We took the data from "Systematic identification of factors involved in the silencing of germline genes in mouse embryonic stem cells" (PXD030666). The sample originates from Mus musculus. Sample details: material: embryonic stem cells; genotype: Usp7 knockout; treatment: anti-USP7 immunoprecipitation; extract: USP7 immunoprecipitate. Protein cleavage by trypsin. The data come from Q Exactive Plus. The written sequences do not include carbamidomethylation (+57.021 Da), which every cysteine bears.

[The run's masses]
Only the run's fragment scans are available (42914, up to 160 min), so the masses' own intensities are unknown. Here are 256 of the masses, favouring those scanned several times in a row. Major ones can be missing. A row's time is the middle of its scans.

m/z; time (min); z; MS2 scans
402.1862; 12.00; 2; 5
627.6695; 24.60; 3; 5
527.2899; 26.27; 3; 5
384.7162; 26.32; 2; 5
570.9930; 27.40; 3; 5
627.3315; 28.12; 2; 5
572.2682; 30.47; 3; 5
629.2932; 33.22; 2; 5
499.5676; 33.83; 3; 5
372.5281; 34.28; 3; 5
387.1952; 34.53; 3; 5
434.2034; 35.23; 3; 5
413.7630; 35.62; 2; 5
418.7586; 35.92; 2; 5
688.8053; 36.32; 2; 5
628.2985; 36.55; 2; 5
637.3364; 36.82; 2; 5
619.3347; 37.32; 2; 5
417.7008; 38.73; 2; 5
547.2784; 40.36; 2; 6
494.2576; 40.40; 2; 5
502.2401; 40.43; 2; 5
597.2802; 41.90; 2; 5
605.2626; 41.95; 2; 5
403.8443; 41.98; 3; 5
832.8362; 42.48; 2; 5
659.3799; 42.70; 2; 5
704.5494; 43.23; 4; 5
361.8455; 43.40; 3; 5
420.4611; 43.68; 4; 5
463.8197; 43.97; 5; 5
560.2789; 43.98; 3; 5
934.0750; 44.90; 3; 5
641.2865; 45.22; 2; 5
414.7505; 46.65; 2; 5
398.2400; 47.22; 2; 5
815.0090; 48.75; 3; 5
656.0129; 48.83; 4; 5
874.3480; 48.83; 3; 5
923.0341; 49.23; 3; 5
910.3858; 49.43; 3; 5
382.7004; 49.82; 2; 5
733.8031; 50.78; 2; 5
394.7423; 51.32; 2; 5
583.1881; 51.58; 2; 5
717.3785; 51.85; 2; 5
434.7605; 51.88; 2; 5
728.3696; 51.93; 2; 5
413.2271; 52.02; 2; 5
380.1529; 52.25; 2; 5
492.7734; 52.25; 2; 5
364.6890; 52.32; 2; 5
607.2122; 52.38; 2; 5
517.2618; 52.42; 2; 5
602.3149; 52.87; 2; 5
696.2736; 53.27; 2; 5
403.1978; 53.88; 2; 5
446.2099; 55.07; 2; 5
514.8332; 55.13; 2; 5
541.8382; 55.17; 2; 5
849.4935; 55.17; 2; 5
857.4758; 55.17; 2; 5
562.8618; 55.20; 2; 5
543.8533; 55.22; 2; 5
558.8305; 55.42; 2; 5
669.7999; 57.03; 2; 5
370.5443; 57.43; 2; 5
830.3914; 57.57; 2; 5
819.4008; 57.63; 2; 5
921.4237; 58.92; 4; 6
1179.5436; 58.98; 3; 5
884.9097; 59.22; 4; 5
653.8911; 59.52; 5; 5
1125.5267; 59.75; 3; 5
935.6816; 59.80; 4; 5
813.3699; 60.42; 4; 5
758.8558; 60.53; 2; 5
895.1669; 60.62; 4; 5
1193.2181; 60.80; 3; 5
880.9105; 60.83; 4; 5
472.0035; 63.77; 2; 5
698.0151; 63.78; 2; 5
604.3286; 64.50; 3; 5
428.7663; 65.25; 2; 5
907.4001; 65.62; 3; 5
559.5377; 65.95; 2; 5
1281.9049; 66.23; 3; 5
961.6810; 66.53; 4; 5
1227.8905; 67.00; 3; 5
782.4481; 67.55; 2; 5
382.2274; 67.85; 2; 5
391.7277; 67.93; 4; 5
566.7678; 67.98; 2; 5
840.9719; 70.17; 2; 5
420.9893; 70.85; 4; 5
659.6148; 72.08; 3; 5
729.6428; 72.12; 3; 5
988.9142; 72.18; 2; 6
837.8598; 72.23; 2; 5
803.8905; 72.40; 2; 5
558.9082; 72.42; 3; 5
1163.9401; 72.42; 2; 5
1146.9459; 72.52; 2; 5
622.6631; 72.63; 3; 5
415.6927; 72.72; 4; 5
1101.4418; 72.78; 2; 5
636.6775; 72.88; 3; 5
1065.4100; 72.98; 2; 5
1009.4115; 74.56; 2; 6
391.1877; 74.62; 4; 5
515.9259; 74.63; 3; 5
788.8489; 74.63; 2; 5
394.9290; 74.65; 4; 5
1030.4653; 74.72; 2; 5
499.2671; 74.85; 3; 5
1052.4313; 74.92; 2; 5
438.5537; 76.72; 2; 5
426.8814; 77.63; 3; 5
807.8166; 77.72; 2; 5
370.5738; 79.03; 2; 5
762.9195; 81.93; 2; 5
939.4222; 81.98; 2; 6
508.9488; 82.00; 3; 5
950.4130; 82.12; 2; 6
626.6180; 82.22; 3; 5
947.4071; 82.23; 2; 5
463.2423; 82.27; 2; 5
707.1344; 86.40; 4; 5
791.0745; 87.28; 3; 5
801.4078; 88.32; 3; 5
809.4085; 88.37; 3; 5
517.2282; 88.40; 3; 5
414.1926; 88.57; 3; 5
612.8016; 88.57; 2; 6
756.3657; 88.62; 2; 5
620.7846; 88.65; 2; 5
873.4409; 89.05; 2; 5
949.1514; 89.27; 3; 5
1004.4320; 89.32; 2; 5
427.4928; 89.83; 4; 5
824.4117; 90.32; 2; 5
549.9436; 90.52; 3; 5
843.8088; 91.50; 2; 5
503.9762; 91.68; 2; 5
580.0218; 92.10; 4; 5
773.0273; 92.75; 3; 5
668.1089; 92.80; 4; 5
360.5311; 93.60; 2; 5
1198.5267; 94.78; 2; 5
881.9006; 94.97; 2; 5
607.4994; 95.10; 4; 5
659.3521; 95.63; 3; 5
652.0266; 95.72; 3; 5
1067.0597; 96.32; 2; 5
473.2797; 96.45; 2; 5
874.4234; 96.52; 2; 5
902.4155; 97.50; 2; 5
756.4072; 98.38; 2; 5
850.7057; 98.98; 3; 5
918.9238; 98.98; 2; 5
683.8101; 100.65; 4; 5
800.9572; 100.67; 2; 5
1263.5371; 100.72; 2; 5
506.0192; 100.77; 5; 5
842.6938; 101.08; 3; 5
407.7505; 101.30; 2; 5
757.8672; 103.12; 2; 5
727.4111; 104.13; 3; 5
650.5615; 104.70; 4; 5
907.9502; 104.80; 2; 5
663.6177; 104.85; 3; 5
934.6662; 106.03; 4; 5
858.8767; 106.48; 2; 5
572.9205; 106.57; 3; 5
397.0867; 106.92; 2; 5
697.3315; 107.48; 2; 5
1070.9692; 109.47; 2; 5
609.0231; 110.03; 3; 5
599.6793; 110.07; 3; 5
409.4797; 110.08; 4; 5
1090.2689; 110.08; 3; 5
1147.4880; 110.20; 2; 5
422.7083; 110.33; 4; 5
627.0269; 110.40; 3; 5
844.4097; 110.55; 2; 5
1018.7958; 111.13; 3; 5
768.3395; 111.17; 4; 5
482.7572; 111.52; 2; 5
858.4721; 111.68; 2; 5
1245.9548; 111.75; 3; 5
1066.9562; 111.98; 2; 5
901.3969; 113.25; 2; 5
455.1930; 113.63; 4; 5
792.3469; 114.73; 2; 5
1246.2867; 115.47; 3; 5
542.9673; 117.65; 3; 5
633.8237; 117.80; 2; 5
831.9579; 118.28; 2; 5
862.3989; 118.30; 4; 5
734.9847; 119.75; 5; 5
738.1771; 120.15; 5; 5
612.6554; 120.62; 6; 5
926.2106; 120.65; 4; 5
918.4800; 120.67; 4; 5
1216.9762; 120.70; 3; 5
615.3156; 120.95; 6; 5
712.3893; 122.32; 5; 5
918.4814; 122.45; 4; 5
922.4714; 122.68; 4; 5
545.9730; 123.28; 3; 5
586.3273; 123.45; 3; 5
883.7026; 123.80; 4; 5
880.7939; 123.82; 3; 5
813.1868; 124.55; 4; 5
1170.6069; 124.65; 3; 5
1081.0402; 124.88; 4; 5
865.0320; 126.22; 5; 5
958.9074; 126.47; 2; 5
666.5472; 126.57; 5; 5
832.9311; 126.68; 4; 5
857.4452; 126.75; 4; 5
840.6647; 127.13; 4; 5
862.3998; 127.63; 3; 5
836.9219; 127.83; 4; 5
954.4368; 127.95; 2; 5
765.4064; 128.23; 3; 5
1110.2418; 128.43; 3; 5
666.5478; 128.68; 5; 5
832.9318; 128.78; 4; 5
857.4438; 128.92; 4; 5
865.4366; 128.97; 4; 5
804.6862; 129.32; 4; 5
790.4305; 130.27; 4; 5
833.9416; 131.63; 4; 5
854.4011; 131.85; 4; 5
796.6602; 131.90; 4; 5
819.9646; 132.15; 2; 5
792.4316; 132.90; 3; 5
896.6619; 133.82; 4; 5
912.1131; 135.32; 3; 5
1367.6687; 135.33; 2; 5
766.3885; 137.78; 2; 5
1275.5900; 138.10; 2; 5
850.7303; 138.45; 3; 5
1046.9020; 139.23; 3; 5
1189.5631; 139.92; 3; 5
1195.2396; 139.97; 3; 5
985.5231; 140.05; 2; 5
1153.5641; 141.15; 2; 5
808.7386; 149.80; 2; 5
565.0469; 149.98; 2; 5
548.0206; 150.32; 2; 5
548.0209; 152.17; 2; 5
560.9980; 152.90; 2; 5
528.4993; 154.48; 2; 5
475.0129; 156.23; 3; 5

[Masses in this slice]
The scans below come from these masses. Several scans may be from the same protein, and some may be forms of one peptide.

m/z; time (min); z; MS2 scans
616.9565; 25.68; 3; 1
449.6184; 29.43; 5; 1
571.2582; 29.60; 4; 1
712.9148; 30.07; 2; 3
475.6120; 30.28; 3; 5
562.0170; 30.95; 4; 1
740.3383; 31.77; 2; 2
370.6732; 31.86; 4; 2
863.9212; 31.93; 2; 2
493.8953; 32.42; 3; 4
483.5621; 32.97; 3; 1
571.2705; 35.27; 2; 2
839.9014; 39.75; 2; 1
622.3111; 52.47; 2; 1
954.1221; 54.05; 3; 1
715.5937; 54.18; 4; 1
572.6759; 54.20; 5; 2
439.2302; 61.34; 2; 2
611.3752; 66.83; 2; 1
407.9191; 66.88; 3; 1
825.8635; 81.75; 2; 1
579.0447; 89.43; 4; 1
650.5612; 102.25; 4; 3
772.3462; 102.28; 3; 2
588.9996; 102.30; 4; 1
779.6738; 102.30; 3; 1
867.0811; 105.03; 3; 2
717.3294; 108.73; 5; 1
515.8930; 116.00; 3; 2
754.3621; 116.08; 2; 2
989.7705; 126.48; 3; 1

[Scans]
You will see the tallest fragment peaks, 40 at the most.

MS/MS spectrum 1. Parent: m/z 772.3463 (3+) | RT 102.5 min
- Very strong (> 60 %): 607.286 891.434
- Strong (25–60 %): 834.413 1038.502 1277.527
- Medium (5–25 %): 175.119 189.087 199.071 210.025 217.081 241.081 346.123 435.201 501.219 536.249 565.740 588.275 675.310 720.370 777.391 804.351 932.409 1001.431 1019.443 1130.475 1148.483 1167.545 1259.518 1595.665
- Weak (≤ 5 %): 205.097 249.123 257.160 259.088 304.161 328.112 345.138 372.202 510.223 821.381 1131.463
What it could be:
1. KGWSESEQSEEFGGGIATMER - firm, 99%
Peak identities:
m/z 175.119: y1
m/z 304.161: y2
m/z 435.201: y3
m/z 536.249: y4
m/z 607.286: y5
m/z 720.370: y6
m/z 777.391: y7
m/z 834.413: y8
m/z 891.434: y9
m/z 1038.502: y10
m/z 1167.545: y11
m/z 372.202: b3
m/z 588.275: b5
m/z 675.310: b6
m/z 804.351: b7
m/z 932.409: b8
m/z 1019.443: b9
m/z 510.223: b9²⁺
m/z 1148.483: b10
m/z 1277.527: b11
m/z 1595.665: b15
m/z 1001.431: b9-H2O
m/z 501.219: b9-H2O²⁺
m/z 1130.475: b10-H2O
m/z 1131.463: b10-NH3
m/z 565.740: b10-H2O²⁺
m/z 1259.518: b11-H2O
m/z 189.087: internal SE-CO
m/z 199.071: internal SE-H2O
m/z 205.097: internal FG
m/z 217.081: internal SE
m/z 328.112: internal ESE-H2O
m/z 345.138: internal SEQ
m/z 346.123: internal ESE

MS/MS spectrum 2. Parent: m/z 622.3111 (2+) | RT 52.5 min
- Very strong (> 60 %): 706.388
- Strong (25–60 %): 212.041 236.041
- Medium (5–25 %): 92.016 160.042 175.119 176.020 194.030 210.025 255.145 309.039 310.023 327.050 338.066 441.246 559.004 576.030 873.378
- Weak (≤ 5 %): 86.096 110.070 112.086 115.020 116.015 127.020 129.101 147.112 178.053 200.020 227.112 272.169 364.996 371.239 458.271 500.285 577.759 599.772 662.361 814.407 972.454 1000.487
What it could be:
1. SRWQGEEVPR - good, 90%
Peak identities:
m/z 175.119: y1
m/z 272.169: y2
m/z 371.239: y3
m/z 500.285: y4
m/z 814.407: y7
m/z 1000.487: y8
m/z 873.378: b7
m/z 972.454: b8
m/z 255.145: y2-NH3
m/z 227.112: b2-NH3
m/z 112.086: imm R-NH3

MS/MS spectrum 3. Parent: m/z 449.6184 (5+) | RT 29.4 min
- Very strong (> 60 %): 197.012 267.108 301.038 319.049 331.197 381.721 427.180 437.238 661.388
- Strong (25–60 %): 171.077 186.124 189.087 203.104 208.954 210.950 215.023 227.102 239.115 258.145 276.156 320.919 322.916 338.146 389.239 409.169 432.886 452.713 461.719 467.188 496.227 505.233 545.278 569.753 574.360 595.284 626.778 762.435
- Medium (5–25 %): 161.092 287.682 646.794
What it could be:
1. HEAEKPETSENTETSGKIEK - firm, 99%
Peak identities:
m/z 276.156: y2
m/z 389.239: y3
m/z 574.360: y5
m/z 287.682: y5²⁺
m/z 661.388: y6
m/z 331.197: y6²⁺
m/z 762.435: y7
m/z 381.721: y7²⁺
m/z 267.108: b2
m/z 338.146: b3
m/z 467.188: b4
m/z 595.284: b5
m/z 461.719: b8²⁺
m/z 505.233: b9²⁺
m/z 569.753: b10²⁺
m/z 626.778: b11²⁺
m/z 258.145: y2-H2O
m/z 437.238: y8-H2O²⁺
m/z 545.278: y10-NH3²⁺
m/z 452.713: b8-H2O²⁺
m/z 496.227: b9-H2O²⁺
m/z 239.115: a2
m/z 161.092: internal TS-CO
m/z 171.077: internal TS-H2O
m/z 186.124: internal GK
m/z 189.087: internal TS
m/z 227.102: internal PE

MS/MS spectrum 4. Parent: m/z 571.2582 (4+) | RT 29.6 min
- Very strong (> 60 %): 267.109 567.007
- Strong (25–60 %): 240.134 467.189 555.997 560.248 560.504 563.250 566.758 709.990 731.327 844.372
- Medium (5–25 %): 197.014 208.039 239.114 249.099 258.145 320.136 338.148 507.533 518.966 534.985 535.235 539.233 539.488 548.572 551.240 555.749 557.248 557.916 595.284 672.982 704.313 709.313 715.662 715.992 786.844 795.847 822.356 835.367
What it could be:
1. HEAEKPETSENTETSGKIEK with a calcium ion in place of two protons (+37.947 Da); the site is not settled - tentative, 40%
Peak identities:
m/z 731.327: y13²⁺
m/z 795.847: y14²⁺
m/z 844.372: y15²⁺
m/z 563.250: y15³⁺
m/z 715.662: y19³⁺
m/z 267.109: b2
m/z 338.148: b3
m/z 467.189: b4
m/z 595.284: b5
m/z 786.844: y14-H2O²⁺
m/z 835.367: y15-H2O²⁺
m/z 249.099: b2-H2O
m/z 320.136: b3-H2O
m/z 239.114: a2
m/z 566.758: p-H2O⁴⁺
m/z 567.007: p-NH3⁴⁺
m/z 240.134: internal EK-H2O
m/z 258.145: internal EK
m/z 715.992: y19³⁺ 13C

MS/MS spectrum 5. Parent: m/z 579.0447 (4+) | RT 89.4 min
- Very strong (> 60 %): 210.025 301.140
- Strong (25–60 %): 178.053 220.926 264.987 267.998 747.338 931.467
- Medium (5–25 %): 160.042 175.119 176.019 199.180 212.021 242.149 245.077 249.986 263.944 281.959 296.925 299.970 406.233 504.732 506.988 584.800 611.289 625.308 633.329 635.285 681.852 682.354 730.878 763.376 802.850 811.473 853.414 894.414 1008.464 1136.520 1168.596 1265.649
What it could be:
1. GGRPNEIEPPPPEMPPWQKR isolated at M+1 - good, 90%
Peak identities:
m/z 175.119: y1
m/z 406.233: y6²⁺
m/z 1168.596: y9
m/z 584.800: y9²⁺
m/z 1265.649: y10
m/z 633.329: y10²⁺
m/z 681.852: y11²⁺
m/z 611.289: b6
m/z 853.414: b8
m/z 682.354: y11²⁺ 13C

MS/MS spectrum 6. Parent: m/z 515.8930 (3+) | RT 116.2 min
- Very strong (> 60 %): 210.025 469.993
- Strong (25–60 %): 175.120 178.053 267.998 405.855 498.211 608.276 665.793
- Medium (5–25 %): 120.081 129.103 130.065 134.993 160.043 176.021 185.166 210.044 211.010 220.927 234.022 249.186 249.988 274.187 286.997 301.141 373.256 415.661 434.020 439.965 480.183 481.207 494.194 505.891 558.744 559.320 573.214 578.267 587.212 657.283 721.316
What it could be:
1. SQDVGFWEGEVVR with a calcium ion in place of two protons (+37.947 Da); the site is not settled - good, 90%
Peak identities:
m/z 175.120: y1
m/z 274.187: y2
m/z 373.256: y3
m/z 559.320: y5
m/z 558.744: y9²⁺
m/z 608.276: y10²⁺
m/z 405.855: y10³⁺
m/z 665.793: y11²⁺
m/z 657.283: y11-NH3²⁺
m/z 120.081: imm F

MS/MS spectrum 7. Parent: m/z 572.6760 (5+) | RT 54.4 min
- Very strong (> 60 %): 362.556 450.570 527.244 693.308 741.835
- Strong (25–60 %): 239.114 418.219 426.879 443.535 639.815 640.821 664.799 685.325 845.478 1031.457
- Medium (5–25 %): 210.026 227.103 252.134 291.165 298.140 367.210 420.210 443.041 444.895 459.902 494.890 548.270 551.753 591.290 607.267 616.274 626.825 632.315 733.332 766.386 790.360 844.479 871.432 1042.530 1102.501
What it could be:
1. THKWEQKENVPPGPEACSVHQEGSK - firm, 99%
Peak identities:
m/z 291.165: y3
m/z 420.210: y4
m/z 548.270: y5
m/z 685.325: y6
m/z 871.432: y8
m/z 1031.457: y9
m/z 1102.501: y10
m/z 551.753: y10²⁺
m/z 616.274: y11²⁺
m/z 664.799: y12²⁺
m/z 443.535: y12³⁺
m/z 693.308: y13²⁺
m/z 741.835: y14²⁺
m/z 494.890: y14³⁺
m/z 790.360: y15²⁺
m/z 527.244: y15³⁺
m/z 239.114: b2
m/z 367.210: b3
m/z 591.290: b9²⁺
m/z 640.821: b10²⁺
m/z 459.902: b11³⁺
m/z 766.386: b13²⁺
m/z 607.267: y11-H2O²⁺
m/z 632.315: b10-NH3²⁺
m/z 227.103: internal PE
m/z 252.134: internal PPG
m/z 298.140: internal PEA

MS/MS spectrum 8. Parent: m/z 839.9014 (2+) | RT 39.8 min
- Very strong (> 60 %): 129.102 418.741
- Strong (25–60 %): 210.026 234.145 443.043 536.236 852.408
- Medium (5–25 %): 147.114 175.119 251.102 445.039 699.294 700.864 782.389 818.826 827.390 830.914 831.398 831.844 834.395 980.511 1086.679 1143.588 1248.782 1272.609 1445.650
What it could be:
1. DYKEYKPYKDDSK - firm, 99%
Peak identities:
m/z 147.114: y1
m/z 234.145: y2
m/z 852.408: y7
m/z 980.511: y8
m/z 1143.588: y9
m/z 1272.609: y10
m/z 700.864: y11²⁺
m/z 782.389: y12²⁺
m/z 536.236: b4
m/z 699.294: b5
m/z 827.390: b6
m/z 1445.650: b11
m/z 129.102: y1-H2O
m/z 834.395: y7-H2O
m/z 251.102: a2
m/z 831.398: p-NH3²⁺

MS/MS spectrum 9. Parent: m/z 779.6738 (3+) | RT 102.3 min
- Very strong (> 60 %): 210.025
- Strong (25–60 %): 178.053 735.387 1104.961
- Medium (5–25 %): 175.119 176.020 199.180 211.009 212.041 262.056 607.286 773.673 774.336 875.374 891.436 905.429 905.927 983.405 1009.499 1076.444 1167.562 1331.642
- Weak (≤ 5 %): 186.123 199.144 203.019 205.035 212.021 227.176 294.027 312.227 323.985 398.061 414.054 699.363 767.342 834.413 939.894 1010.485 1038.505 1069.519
Relative to scan 1, this peptide measures about 21.98 Da heavier. Shared peaks include scan 1's y1, y5, y8, y9, y10 and y11.
What it could be:
1. KGWSESEQSEEFGGGIATMER with a sodium ion in place of a proton (+21.982 Da); the site is not settled - good, 90%
Peak identities:
m/z 175.119: y1
m/z 607.286: y5
m/z 834.413: y8
m/z 891.436: y9
m/z 1038.505: y10
m/z 1167.562: y11
m/z 767.342: y14²⁺
m/z 875.374: y16²⁺
m/z 939.894: y17²⁺
m/z 983.405: y18²⁺
m/z 1076.444: y19²⁺
m/z 1104.961: y20²⁺
m/z 186.123: b2
m/z 773.673: p-H2O³⁺

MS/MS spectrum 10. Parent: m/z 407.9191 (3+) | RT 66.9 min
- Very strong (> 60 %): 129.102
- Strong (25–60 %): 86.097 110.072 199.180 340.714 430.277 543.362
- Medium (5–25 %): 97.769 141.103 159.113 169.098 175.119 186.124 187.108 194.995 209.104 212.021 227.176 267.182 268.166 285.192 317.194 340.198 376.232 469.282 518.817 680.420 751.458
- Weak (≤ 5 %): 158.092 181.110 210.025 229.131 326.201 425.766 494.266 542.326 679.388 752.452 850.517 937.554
What it could be:
1. GKVSVAHLLAAR - firm, 99%
Peak identities:
m/z 175.119: y1
m/z 317.194: y3
m/z 430.277: y4
m/z 543.362: y5
m/z 680.420: y6
m/z 340.714: y6²⁺
m/z 751.458: y7
m/z 376.232: y7²⁺
m/z 425.766: y8²⁺
m/z 937.554: y9
m/z 469.282: y9²⁺
m/z 518.817: y10²⁺
m/z 186.124: b2
m/z 285.192: b3
m/z 542.326: b6
m/z 679.388: b7
m/z 340.198: b7²⁺
m/z 158.092: y1-NH3
m/z 229.131: y2-NH3
m/z 169.098: b2-NH3
m/z 267.182: b3-H2O
m/z 268.166: b3-NH3
m/z 159.113: internal VS-CO
m/z 181.110: internal AH-CO
m/z 187.108: internal VS
m/z 199.180: internal LL-CO
m/z 209.104: internal AH
m/z 227.176: internal LL
m/z 86.097: imm L/I
m/z 110.072: imm H

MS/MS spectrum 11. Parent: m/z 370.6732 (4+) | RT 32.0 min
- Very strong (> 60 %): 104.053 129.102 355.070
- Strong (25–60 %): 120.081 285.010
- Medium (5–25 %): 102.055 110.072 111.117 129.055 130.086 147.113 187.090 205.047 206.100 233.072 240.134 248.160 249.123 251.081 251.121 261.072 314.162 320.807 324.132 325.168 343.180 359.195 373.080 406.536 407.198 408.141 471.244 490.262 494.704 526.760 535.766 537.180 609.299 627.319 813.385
What it could be:
1. MMFEKGEHNQTK - firm, 99%
Peak identities:
m/z 147.113: y1
m/z 248.160: y2
m/z 490.262: y4
m/z 627.319: y5
m/z 314.162: y5²⁺
m/z 813.385: y7
m/z 407.198: y7²⁺
m/z 471.244: y8²⁺
m/z 535.766: y9²⁺
m/z 609.299: y10²⁺
m/z 406.536: y10³⁺
m/z 129.102: y1-H2O
m/z 130.086: y1-NH3
m/z 359.195: y3-NH3
m/z 526.760: y9-H2O²⁺
m/z 324.132: internal GEH
m/z 102.055: imm E
m/z 104.053: imm M
m/z 110.072: imm H
m/z 120.081: imm F

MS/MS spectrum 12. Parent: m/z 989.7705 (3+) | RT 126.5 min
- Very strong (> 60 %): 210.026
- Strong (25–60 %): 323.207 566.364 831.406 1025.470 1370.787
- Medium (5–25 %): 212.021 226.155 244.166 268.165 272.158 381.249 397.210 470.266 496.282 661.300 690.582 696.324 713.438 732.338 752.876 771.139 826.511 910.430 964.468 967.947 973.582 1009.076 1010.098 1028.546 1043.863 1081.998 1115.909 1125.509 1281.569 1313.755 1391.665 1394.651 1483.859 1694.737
What it could be:
1. LSENNCSLDDWEIGAGHLSSSAFNSEK - good, 90%
Peak identities:
m/z 1391.665: y14
m/z 696.324: y14²⁺
m/z 752.876: y15²⁺
m/z 910.430: y17²⁺
m/z 967.947: y18²⁺
m/z 1025.470: y19²⁺
m/z 1081.998: y20²⁺
m/z 1125.509: y21²⁺

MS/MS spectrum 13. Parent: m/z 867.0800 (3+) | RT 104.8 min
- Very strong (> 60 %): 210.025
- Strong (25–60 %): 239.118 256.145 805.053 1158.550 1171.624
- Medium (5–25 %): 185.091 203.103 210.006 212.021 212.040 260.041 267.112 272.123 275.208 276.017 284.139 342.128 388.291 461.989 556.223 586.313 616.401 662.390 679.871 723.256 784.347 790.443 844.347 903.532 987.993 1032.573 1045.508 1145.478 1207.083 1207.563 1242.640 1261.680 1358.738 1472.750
What it could be:
1. WPPEDDVCKTEAPEDVDLDLKK - good, 90%
Peak identities:
m/z 275.208: y2
m/z 388.291: y3
m/z 616.401: y5
m/z 1171.624: y10
m/z 586.313: y10²⁺
m/z 1242.640: y11
m/z 1472.750: y13
m/z 987.993: y17²⁺
m/z 1045.508: y18²⁺
m/z 1158.550: y20²⁺
m/z 1207.083: y21²⁺
m/z 805.053: y21³⁺
m/z 284.139: b2
m/z 256.145: a2
m/z 342.128: internal PED
m/z 556.223: internal PEDDV

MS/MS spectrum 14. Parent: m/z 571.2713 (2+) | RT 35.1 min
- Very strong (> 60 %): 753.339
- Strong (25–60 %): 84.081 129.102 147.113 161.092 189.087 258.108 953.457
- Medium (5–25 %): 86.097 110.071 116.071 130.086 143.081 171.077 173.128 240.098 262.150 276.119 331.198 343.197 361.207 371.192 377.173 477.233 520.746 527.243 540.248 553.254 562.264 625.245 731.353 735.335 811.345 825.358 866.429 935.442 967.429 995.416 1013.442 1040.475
What it could be:
1. TSSLPESSPSK plus a sodium ion in place of a proton (+21.982 Da), site not determined - good, 90%
Peak identities:
m/z 147.113: y1
m/z 331.198: y3
m/z 753.339: y7
m/z 377.173: y7²⁺
m/z 866.429: y8
m/z 953.457: y9
m/z 477.233: y9²⁺
m/z 520.746: y10²⁺
m/z 189.087: b2
m/z 276.119: b3
m/z 811.345: b8
m/z 129.102: y1-H2O
m/z 130.086: y1-NH3
m/z 735.335: y7-H2O
m/z 935.442: y9-H2O
m/z 171.077: b2-H2O
m/z 258.108: b3-H2O
m/z 371.192: b4-H2O
m/z 161.092: a2
m/z 562.264: p-H2O²⁺
m/z 84.081: imm K-NH3
m/z 86.097: imm L/I

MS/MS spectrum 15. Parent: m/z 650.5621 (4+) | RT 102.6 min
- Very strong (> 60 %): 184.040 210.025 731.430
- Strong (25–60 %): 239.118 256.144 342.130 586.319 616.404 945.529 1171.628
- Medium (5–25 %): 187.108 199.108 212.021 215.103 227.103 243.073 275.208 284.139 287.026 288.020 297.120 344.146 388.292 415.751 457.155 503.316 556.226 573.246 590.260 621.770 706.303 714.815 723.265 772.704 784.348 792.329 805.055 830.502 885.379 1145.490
The same neutral mass as scan 13, at another charge, but 2 min earlier. Shared peaks include scan 13's b2, y2, y3, y5, y10, y10²⁺ and y21³⁺.
What it could be:
1. WPPEDDVCKTEAPEDVDLDLKK - good, 90%
Peak identities:
m/z 275.208: y2
m/z 388.292: y3
m/z 503.316: y4
m/z 616.404: y5
m/z 731.430: y6
m/z 830.502: y7
m/z 415.751: y7²⁺
m/z 945.529: y8
m/z 1171.628: y10
m/z 586.319: y10²⁺
m/z 772.704: y20³⁺
m/z 805.055: y21³⁺
m/z 284.139: b2
m/z 714.815: b12²⁺
m/z 885.379: b15²⁺
m/z 706.303: b12-NH3²⁺
m/z 256.144: a2
m/z 187.108: internal DV-CO
m/z 199.108: internal PE-CO
m/z 215.103: internal DV
m/z 227.103: internal PE
m/z 342.130: internal PED
m/z 344.146: internal EDV
m/z 457.155: internal PEDD
m/z 556.226: internal PEDDV

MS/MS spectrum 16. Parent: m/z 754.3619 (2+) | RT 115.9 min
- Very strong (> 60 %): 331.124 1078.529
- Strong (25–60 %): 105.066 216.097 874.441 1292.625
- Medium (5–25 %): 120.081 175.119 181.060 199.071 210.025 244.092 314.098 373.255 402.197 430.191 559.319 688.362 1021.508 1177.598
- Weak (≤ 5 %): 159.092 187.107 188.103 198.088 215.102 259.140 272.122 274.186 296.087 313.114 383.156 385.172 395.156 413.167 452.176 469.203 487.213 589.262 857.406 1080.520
Compared with scan 6, the neutral mass is about 37.95 Da lighter. Shared peaks include that scan's y1, y2, y3 and y5.
What it could be:
1. SQDVGFWEGEVVR - firm, 99%
Peak identities:
m/z 175.119: y1
m/z 274.186: y2
m/z 373.255: y3
m/z 559.319: y5
m/z 688.362: y6
m/z 874.441: y7
m/z 1021.508: y8
m/z 1078.529: y9
m/z 1177.598: y10
m/z 1292.625: y11
m/z 216.097: b2
m/z 331.124: b3
m/z 430.191: b4
m/z 487.213: b5
m/z 857.406: y7-NH3
m/z 198.088: b2-H2O
m/z 199.071: b2-NH3
m/z 313.114: b3-H2O
m/z 314.098: b3-NH3
m/z 413.167: b4-NH3
m/z 469.203: b5-H2O
m/z 188.103: a2
m/z 402.197: a4
m/z 187.107: internal DV-CO
m/z 215.102: internal DV
m/z 244.092: internal QD
m/z 272.122: internal DVG
m/z 120.081: imm F
m/z 159.092: imm W

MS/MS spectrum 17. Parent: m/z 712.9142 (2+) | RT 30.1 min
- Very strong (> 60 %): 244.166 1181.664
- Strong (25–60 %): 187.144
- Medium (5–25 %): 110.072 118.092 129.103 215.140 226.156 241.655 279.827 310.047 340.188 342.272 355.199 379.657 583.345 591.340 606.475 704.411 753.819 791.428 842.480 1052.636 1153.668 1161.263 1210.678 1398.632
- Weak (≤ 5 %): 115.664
What it could be:
1. TISKARGQPLEPK - good, 90%
Peak identities:
m/z 244.166: y2
m/z 583.345: y5
m/z 1210.678: y11
m/z 215.140: b2
m/z 842.480: b8
m/z 1052.636: b10
m/z 1181.664: b11
m/z 591.340: b11²⁺
m/z 129.103: y1-H2O
m/z 226.156: y2-H2O
m/z 355.199: y3-H2O
m/z 187.144: a2
m/z 1153.668: a11
m/z 704.411: p-NH3²⁺
m/z 340.188: internal PLE

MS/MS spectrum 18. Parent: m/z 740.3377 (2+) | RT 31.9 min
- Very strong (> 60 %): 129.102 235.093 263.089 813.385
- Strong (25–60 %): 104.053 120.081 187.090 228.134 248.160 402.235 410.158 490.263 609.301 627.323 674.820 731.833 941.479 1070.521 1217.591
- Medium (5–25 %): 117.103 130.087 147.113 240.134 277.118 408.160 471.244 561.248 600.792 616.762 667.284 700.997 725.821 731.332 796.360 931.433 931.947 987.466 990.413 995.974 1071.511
The same neutral mass as scan 11, at another charge and at about the same time. The peaks in common include scan 11's y1, y2, y4, y5, y7, y8²⁺ and y10²⁺.
What it could be:
1. MMFEKGEHNQTK - firm, 99%
Peak identities:
m/z 147.113: y1
m/z 248.160: y2
m/z 490.263: y4
m/z 627.323: y5
m/z 813.385: y7
m/z 941.479: y8
m/z 471.244: y8²⁺
m/z 1070.521: y9
m/z 1217.591: y10
m/z 609.301: y10²⁺
m/z 674.820: y11²⁺
m/z 263.089: b2
m/z 410.158: b3
m/z 990.413: b8
m/z 616.762: b10²⁺
m/z 129.102: y1-H2O
m/z 130.087: y1-NH3
m/z 796.360: y7-NH3
m/z 600.792: y10-NH3²⁺
m/z 235.093: a2
m/z 731.332: p-H2O²⁺
m/z 731.833: p-NH3²⁺
m/z 277.118: internal FE
m/z 408.160: internal MFE
m/z 104.053: imm M
m/z 120.081: imm F

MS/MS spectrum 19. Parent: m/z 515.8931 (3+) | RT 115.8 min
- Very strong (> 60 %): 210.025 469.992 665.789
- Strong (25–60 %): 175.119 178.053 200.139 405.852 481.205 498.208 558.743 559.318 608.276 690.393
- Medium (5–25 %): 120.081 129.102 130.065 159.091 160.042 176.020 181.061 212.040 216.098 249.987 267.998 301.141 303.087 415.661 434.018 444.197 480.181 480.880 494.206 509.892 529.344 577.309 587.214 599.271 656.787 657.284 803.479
What it could be:
1. SQDVGFWEGEVVR, carrying a calcium ion in place of two protons (+37.947 Da) at an undetermined site - tentative, 40%
Peak identities:
m/z 175.119: y1
m/z 559.318: y5
m/z 558.743: y9²⁺
m/z 608.276: y10²⁺
m/z 405.852: y10³⁺
m/z 665.789: y11²⁺
m/z 444.197: y11³⁺
m/z 216.098: b2
m/z 599.271: y10-H2O²⁺
m/z 656.787: y11-H2O²⁺
m/z 509.892: p-H2O³⁺
m/z 120.081: imm F
m/z 159.091: imm W
m/z 657.284: y11-H2O²⁺ 13C

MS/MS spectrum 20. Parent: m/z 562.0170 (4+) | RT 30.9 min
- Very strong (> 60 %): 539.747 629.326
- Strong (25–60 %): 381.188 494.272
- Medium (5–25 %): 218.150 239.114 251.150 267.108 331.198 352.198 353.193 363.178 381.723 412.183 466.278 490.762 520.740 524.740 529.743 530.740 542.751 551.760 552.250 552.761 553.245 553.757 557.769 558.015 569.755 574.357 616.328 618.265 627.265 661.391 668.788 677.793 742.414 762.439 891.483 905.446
Relative to scan 3, the neutral mass is about 0.98 Da heavier. The peaks in common include scan 3's b2, b10²⁺, y5, y6, y6²⁺, y7 and y7²⁺. Shifted by that mass, divided by the ion's charge: scan 3's b11²⁺ to 627.265.
What it could be:
1. HEAEKPETSEN[Deamidated]TETSGKIEK - good, 85%
Peak identities:
m/z 574.357: y5
m/z 661.391: y6
m/z 331.198: y6²⁺
m/z 762.439: y7
m/z 381.723: y7²⁺
m/z 891.483: y8
m/z 267.108: b2
m/z 569.755: b10²⁺
m/z 627.265: b11²⁺
m/z 677.793: b12²⁺
m/z 618.265: b11-H2O²⁺
m/z 668.788: b12-H2O²⁺
m/z 239.114: a2
m/z 557.769: p-NH3⁴⁺
m/z 558.015: p-NH3⁴⁺ 13C

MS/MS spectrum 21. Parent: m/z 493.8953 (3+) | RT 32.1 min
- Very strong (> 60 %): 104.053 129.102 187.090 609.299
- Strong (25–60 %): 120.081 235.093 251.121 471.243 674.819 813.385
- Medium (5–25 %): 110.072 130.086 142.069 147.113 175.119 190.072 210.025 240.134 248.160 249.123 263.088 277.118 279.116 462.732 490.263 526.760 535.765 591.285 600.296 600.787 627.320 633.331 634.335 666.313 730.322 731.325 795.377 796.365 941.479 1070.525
Same neutral mass as scan 11, at another charge and at about the same time. Recurring here: that scan's y1, y2, y4, y5, y7, y8²⁺, y9²⁺ and y10²⁺.
What it could be:
1. MMFEKGEHNQTK - firm, 99%
Peak identities:
m/z 147.113: y1
m/z 248.160: y2
m/z 490.263: y4
m/z 627.320: y5
m/z 813.385: y7
m/z 941.479: y8
m/z 471.243: y8²⁺
m/z 1070.525: y9
m/z 535.765: y9²⁺
m/z 609.299: y10²⁺
m/z 674.819: y11²⁺
m/z 263.088: b2
m/z 129.102: y1-H2O
m/z 130.086: y1-NH3
m/z 795.377: y7-H2O
m/z 796.365: y7-NH3
m/z 462.732: y8-NH3²⁺
m/z 526.760: y9-H2O²⁺
m/z 600.296: y10-H2O²⁺
m/z 600.787: y10-NH3²⁺
m/z 235.093: a2
m/z 249.123: internal FE-CO
m/z 251.121: internal MF-CO
m/z 277.118: internal FE
m/z 279.116: internal MF
m/z 104.053: imm M
m/z 110.072: imm H
m/z 120.081: imm F

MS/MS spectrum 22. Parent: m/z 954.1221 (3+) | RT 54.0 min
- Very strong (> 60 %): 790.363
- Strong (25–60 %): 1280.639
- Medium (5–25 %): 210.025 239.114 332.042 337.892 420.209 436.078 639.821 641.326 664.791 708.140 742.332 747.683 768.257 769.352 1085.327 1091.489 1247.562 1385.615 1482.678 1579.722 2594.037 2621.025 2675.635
What it could be:
1. THKWEQKENVPPGPEACSVHQEGSK isolated at M+1 - good, 90%
Peak identities:
m/z 420.209: y4
m/z 1385.615: y13
m/z 1482.678: y14
m/z 1579.722: y15
m/z 790.363: y15²⁺
m/z 239.114: b2
m/z 1280.639: b10

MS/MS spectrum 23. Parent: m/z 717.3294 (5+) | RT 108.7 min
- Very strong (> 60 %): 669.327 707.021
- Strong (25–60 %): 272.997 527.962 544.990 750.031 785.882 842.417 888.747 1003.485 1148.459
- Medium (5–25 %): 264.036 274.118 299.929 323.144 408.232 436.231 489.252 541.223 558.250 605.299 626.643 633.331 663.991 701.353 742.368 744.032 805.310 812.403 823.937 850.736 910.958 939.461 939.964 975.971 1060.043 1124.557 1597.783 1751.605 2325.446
What it could be:
1. LSENNCSLDDWEIGAGHLSSSAFNSEKNESKR isolated at M+1 - good, 90%
Peak identities:
m/z 633.331: y5
m/z 489.252: y8²⁺
m/z 742.368: y13²⁺
m/z 785.882: y14²⁺
m/z 842.417: y15²⁺
m/z 910.958: y16²⁺
m/z 939.461: y17²⁺
m/z 626.643: y17³⁺
m/z 1003.485: y19²⁺
m/z 669.327: y19³⁺
m/z 1060.043: y20²⁺
m/z 707.021: y20³⁺
m/z 1124.557: y21²⁺
m/z 750.031: y21³⁺
m/z 888.747: y24³⁺
m/z 558.250: b5
m/z 805.310: b7
m/z 1148.459: b10
m/z 541.223: b5-NH3
m/z 323.144: internal GAGH
m/z 939.964: y17²⁺ 13C

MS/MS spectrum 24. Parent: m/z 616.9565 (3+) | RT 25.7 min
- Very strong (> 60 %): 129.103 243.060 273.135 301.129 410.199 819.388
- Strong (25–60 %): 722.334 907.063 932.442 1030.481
What it could be:
1. EFDDLPLAEQREACR - tentative, 50%
Peak identities:
m/z 819.388: y6
m/z 410.199: y6²⁺
m/z 1030.481: b9
m/z 722.334: b12²⁺

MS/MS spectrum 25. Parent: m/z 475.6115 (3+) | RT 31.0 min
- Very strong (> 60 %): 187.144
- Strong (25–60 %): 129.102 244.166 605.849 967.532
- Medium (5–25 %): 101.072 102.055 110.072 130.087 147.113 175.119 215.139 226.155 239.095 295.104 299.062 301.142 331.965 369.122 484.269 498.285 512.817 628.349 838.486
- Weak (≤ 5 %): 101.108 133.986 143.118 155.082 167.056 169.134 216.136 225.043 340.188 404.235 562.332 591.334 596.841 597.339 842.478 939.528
The same neutral mass as scan 17, at another charge. The peaks in common include scan 17's b2, b8, b11²⁺ and y2.
What it could be:
1. TISKARGQPLEPK - firm, 99%
Peak identities:
m/z 147.113: y1
m/z 244.166: y2
m/z 498.285: y9²⁺
m/z 562.332: y10²⁺
m/z 605.849: y11²⁺
m/z 404.235: y11³⁺
m/z 215.139: b2
m/z 842.478: b8
m/z 939.528: b9
m/z 591.334: b11²⁺
m/z 129.102: y1-H2O
m/z 130.087: y1-NH3
m/z 226.155: y2-H2O
m/z 596.841: y11-H2O²⁺
m/z 597.339: y11-NH3²⁺
m/z 187.144: a2
m/z 216.136: internal SK
m/z 340.188: internal PLE
m/z 101.072: imm Q
m/z 101.108: imm K
m/z 102.055: imm E

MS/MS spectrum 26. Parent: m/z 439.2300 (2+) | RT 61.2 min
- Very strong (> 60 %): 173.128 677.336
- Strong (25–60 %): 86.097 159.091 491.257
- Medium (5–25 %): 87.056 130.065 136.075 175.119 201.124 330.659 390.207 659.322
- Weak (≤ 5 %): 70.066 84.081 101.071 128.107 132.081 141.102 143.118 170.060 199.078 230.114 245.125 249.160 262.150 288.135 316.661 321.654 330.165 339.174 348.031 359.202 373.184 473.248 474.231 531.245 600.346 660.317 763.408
What it could be:
1. SLWTQSR - firm, 99%
Peak identities:
m/z 175.119: y1
m/z 262.150: y2
m/z 390.207: y3
m/z 491.257: y4
m/z 677.336: y5
m/z 339.174: y5²⁺
m/z 201.124: b2
m/z 245.125: y2-NH3
m/z 373.184: y3-NH3
m/z 473.248: y4-H2O
m/z 474.231: y4-NH3
m/z 659.322: y5-H2O
m/z 660.317: y5-NH3
m/z 330.165: y5-H2O²⁺
m/z 330.659: y5-NH3²⁺
m/z 173.128: a2
m/z 230.114: internal TQ
m/z 288.135: internal WT
m/z 86.097: imm L/I
m/z 101.071: imm Q
m/z 159.091: imm W

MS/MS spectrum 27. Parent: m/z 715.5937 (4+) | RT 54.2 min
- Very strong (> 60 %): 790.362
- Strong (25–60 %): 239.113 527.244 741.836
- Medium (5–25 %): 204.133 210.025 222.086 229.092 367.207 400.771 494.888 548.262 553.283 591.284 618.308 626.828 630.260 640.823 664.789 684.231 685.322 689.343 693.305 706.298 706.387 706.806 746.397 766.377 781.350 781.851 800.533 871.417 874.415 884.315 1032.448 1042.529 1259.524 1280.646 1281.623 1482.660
Same neutral mass as scan 7, in a different charge state and at about the same time. The peaks in common include that scan's y6, y8, y12²⁺, y13²⁺, y14²⁺, y14³⁺, y15²⁺ and y15³⁺.
What it could be:
1. THKWEQKENVPPGPEACSVHQEGSK - good, 90%
Peak identities:
m/z 548.262: y5
m/z 685.322: y6
m/z 871.417: y8
m/z 664.789: y12²⁺
m/z 693.305: y13²⁺
m/z 1482.660: y14
m/z 741.836: y14²⁺
m/z 494.888: y14³⁺
m/z 790.362: y15²⁺
m/z 527.244: y15³⁺
m/z 874.415: y23³⁺
m/z 239.113: b2
m/z 367.207: b3
m/z 553.283: b4
m/z 591.284: b9²⁺
m/z 1280.646: b10
m/z 640.823: b10²⁺
m/z 689.343: b11²⁺
m/z 766.377: b13²⁺
m/z 781.350: y15-H2O²⁺
m/z 781.851: y15-NH3²⁺

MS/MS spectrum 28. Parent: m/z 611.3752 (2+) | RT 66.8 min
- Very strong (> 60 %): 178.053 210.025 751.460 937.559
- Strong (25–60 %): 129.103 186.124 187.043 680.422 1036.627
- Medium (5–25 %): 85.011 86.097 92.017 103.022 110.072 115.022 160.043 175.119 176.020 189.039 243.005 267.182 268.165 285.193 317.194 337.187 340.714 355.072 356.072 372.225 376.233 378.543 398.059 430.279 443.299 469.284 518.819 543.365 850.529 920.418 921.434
The same neutral mass as scan 10, in a different charge state and at about the same time. The peaks in common include that scan's y5, y6, y6²⁺, y7, y7²⁺, y9, y9²⁺ and y10²⁺.
What it could be:
1. GKVSVAHLLAAR - firm, 99%
Peak identities:
m/z 175.119: y1
m/z 317.194: y3
m/z 430.279: y4
m/z 543.365: y5
m/z 680.422: y6
m/z 340.714: y6²⁺
m/z 751.460: y7
m/z 376.233: y7²⁺
m/z 850.529: y8
m/z 937.559: y9
m/z 469.284: y9²⁺
m/z 1036.627: y10
m/z 518.819: y10²⁺
m/z 186.124: b2
m/z 285.193: b3
m/z 372.225: b4
m/z 267.182: b3-H2O
m/z 268.165: b3-NH3
m/z 86.097: imm L/I
m/z 110.072: imm H

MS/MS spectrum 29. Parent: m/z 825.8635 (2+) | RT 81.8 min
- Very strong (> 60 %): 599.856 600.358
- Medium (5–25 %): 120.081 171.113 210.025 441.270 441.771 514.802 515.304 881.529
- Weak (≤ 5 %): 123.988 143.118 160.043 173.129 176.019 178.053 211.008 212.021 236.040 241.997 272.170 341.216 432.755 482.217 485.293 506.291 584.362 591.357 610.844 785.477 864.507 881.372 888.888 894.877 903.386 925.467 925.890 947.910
What it could be: no confident match

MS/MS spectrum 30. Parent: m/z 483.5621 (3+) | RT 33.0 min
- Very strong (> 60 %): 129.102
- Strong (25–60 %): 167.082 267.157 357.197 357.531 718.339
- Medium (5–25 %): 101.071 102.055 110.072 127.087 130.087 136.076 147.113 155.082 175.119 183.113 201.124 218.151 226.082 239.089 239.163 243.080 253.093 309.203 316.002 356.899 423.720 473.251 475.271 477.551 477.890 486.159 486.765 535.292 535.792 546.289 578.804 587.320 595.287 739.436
What it could be:
1. QMEDVKGDEAQAK - firm, 99%
Peak identities:
m/z 147.113: y1
m/z 218.151: y2
m/z 546.289: y5
m/z 718.339: y7
m/z 423.720: y8²⁺
m/z 473.251: y9²⁺
m/z 595.287: y11²⁺
m/z 129.102: y1-H2O
m/z 130.087: y1-NH3
m/z 201.124: y2-NH3
m/z 243.080: b2-NH3
m/z 486.159: b4-H2O
m/z 101.071: a1
m/z 477.551: p-H2O³⁺
m/z 477.890: p-NH3³⁺
m/z 102.055: imm E

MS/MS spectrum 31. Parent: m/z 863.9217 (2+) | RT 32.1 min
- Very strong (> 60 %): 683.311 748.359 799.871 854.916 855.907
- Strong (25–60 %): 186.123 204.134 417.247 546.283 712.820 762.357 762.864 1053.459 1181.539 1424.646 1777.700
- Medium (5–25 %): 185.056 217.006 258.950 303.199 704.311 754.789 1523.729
What it could be:
1. [Gln->pyro-Glu]-QTENARPSGEKENVGK - good, 90%
Peak identities:
m/z 204.134: y2
m/z 303.199: y3
m/z 417.247: y4
m/z 546.283: y5
m/z 683.311: b6
m/z 1053.459: b10
m/z 1181.539: b11
m/z 1424.646: b13
m/z 712.820: b13²⁺
m/z 1523.729: b14
m/z 762.357: b14²⁺
m/z 186.123: y2-H2O
m/z 704.311: b13-NH3²⁺
m/z 854.916: p-H2O²⁺
m/z 762.864: b14²⁺ 13C

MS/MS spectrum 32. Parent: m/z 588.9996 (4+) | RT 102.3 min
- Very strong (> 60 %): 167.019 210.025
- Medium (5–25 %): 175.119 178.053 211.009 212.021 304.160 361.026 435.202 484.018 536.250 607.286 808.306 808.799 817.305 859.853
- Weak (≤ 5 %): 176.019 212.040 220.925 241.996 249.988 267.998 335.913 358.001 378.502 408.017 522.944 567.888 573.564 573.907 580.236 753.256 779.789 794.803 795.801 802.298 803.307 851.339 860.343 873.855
What it could be:
1. KGWSESEQSEEFGGGIATMER plus a potassium ion in place of a proton (+37.956 Da), site not determined - tentative, 40%
Peak identities:
m/z 175.119: y1
m/z 304.160: y2
m/z 435.202: y3
m/z 536.250: y4
m/z 607.286: y5
m/z 817.305: b15²⁺
m/z 873.855: b16²⁺
m/z 779.789: b14-H2O²⁺
m/z 808.306: b15-H2O²⁺
m/z 808.799: b15-NH3²⁺

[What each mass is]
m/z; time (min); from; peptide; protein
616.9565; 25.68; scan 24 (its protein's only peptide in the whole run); EFDDLPLAEQREACR (uncertain); Atp2a1, if the peptide is right (rests on one peptide)
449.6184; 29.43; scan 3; HEAEKPETSENTETSGKIEK; Lima1
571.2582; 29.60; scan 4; HEAEKPETSENTETSGKIEK + a calcium ion in place of two protons (+37.947 Da) (site open) (only a guess); Lima1, if the peptide is right
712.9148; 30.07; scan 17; TISKARGQPLEPK; -
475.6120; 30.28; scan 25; TISKARGQPLEPK; -
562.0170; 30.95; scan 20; HEAEKPETSEN[Deamidated]TETSGKIEK; Lima1
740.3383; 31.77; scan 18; MMFEKGEHNQTK; Lima1
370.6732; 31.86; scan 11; MMFEKGEHNQTK; Lima1
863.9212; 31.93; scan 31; [Gln->pyro-Glu]-QTENARPSGEKENVGK; Lima1
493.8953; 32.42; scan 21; MMFEKGEHNQTK; Lima1
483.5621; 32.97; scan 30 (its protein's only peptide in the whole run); QMEDVKGDEAQAK; Cgnl1 (rests on one peptide)
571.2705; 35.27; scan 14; TSSLPESSPSK, carrying a sodium ion in place of a proton (+21.982 Da) at an undetermined site; Lima1
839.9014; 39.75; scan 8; DYKEYKPYKDDSK; Bclaf1
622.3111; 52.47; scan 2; SRWQGEEVPR; Lima1
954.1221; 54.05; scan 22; THKWEQKENVPPGPEACSVHQEGSK isolated at M+1; Lima1
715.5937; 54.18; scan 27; THKWEQKENVPPGPEACSVHQEGSK; Lima1
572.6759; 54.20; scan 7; THKWEQKENVPPGPEACSVHQEGSK; Lima1
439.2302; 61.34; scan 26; SLWTQSR; Lima1
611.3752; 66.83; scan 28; GKVSVAHLLAAR; Fam98a
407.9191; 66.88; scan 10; GKVSVAHLLAAR; Fam98a
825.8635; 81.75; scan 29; unassigned; -
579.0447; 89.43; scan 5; GGRPNEIEPPPPEMPPWQKR isolated at M+1; Fam98a (or a close relative)
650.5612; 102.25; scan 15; WPPEDDVCKTEAPEDVDLDLKK; Lima1
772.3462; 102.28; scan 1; KGWSESEQSEEFGGGIATMER; Lima1
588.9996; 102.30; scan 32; KGWSESEQSEEFGGGIATMER, carrying a potassium ion in place of a proton (+37.956 Da) at an undetermined site (only a guess); Lima1, if the peptide is right
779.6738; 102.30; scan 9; KGWSESEQSEEFGGGIATMER with a sodium ion in place of a proton (+21.982 Da); the site is not settled; Lima1
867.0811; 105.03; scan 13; WPPEDDVCKTEAPEDVDLDLKK; Lima1
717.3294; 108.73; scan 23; LSENNCSLDDWEIGAGHLSSSAFNSEKNESKR isolated at M+1; Lima1
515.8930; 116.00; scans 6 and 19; SQDVGFWEGEVVR plus a calcium ion in place of two protons (+37.947 Da), site not determined; Lima1
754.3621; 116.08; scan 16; SQDVGFWEGEVVR; Lima1
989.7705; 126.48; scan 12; LSENNCSLDDWEIGAGHLSSSAFNSEK; Lima1

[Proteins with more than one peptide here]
- Scans 1, 2, 3, 6, 7, 9, 11, 12, 13, 14, 15, 16, 18, 20, 21, 22, 23, 26, 27 and 31: 12 peptides of LIM domain and actin-binding protein 1 (Lima1, Q9ERG0). These scans cover residues 170-189, 199-217, 224-255, 298-322, 365-375, 554-575, 612-632, 634-659 and 720-732 of its 753 residues. Scans 4, 19 and 32 may belong here too.
- Scans 5, 10 and 28: 2 peptides of Protein FAM98A (Fam98a, Q3TJZ6). These scans cover residues 261-272 and 306-325 of its 515 residues. 1 of the peptides could also come from a close relative.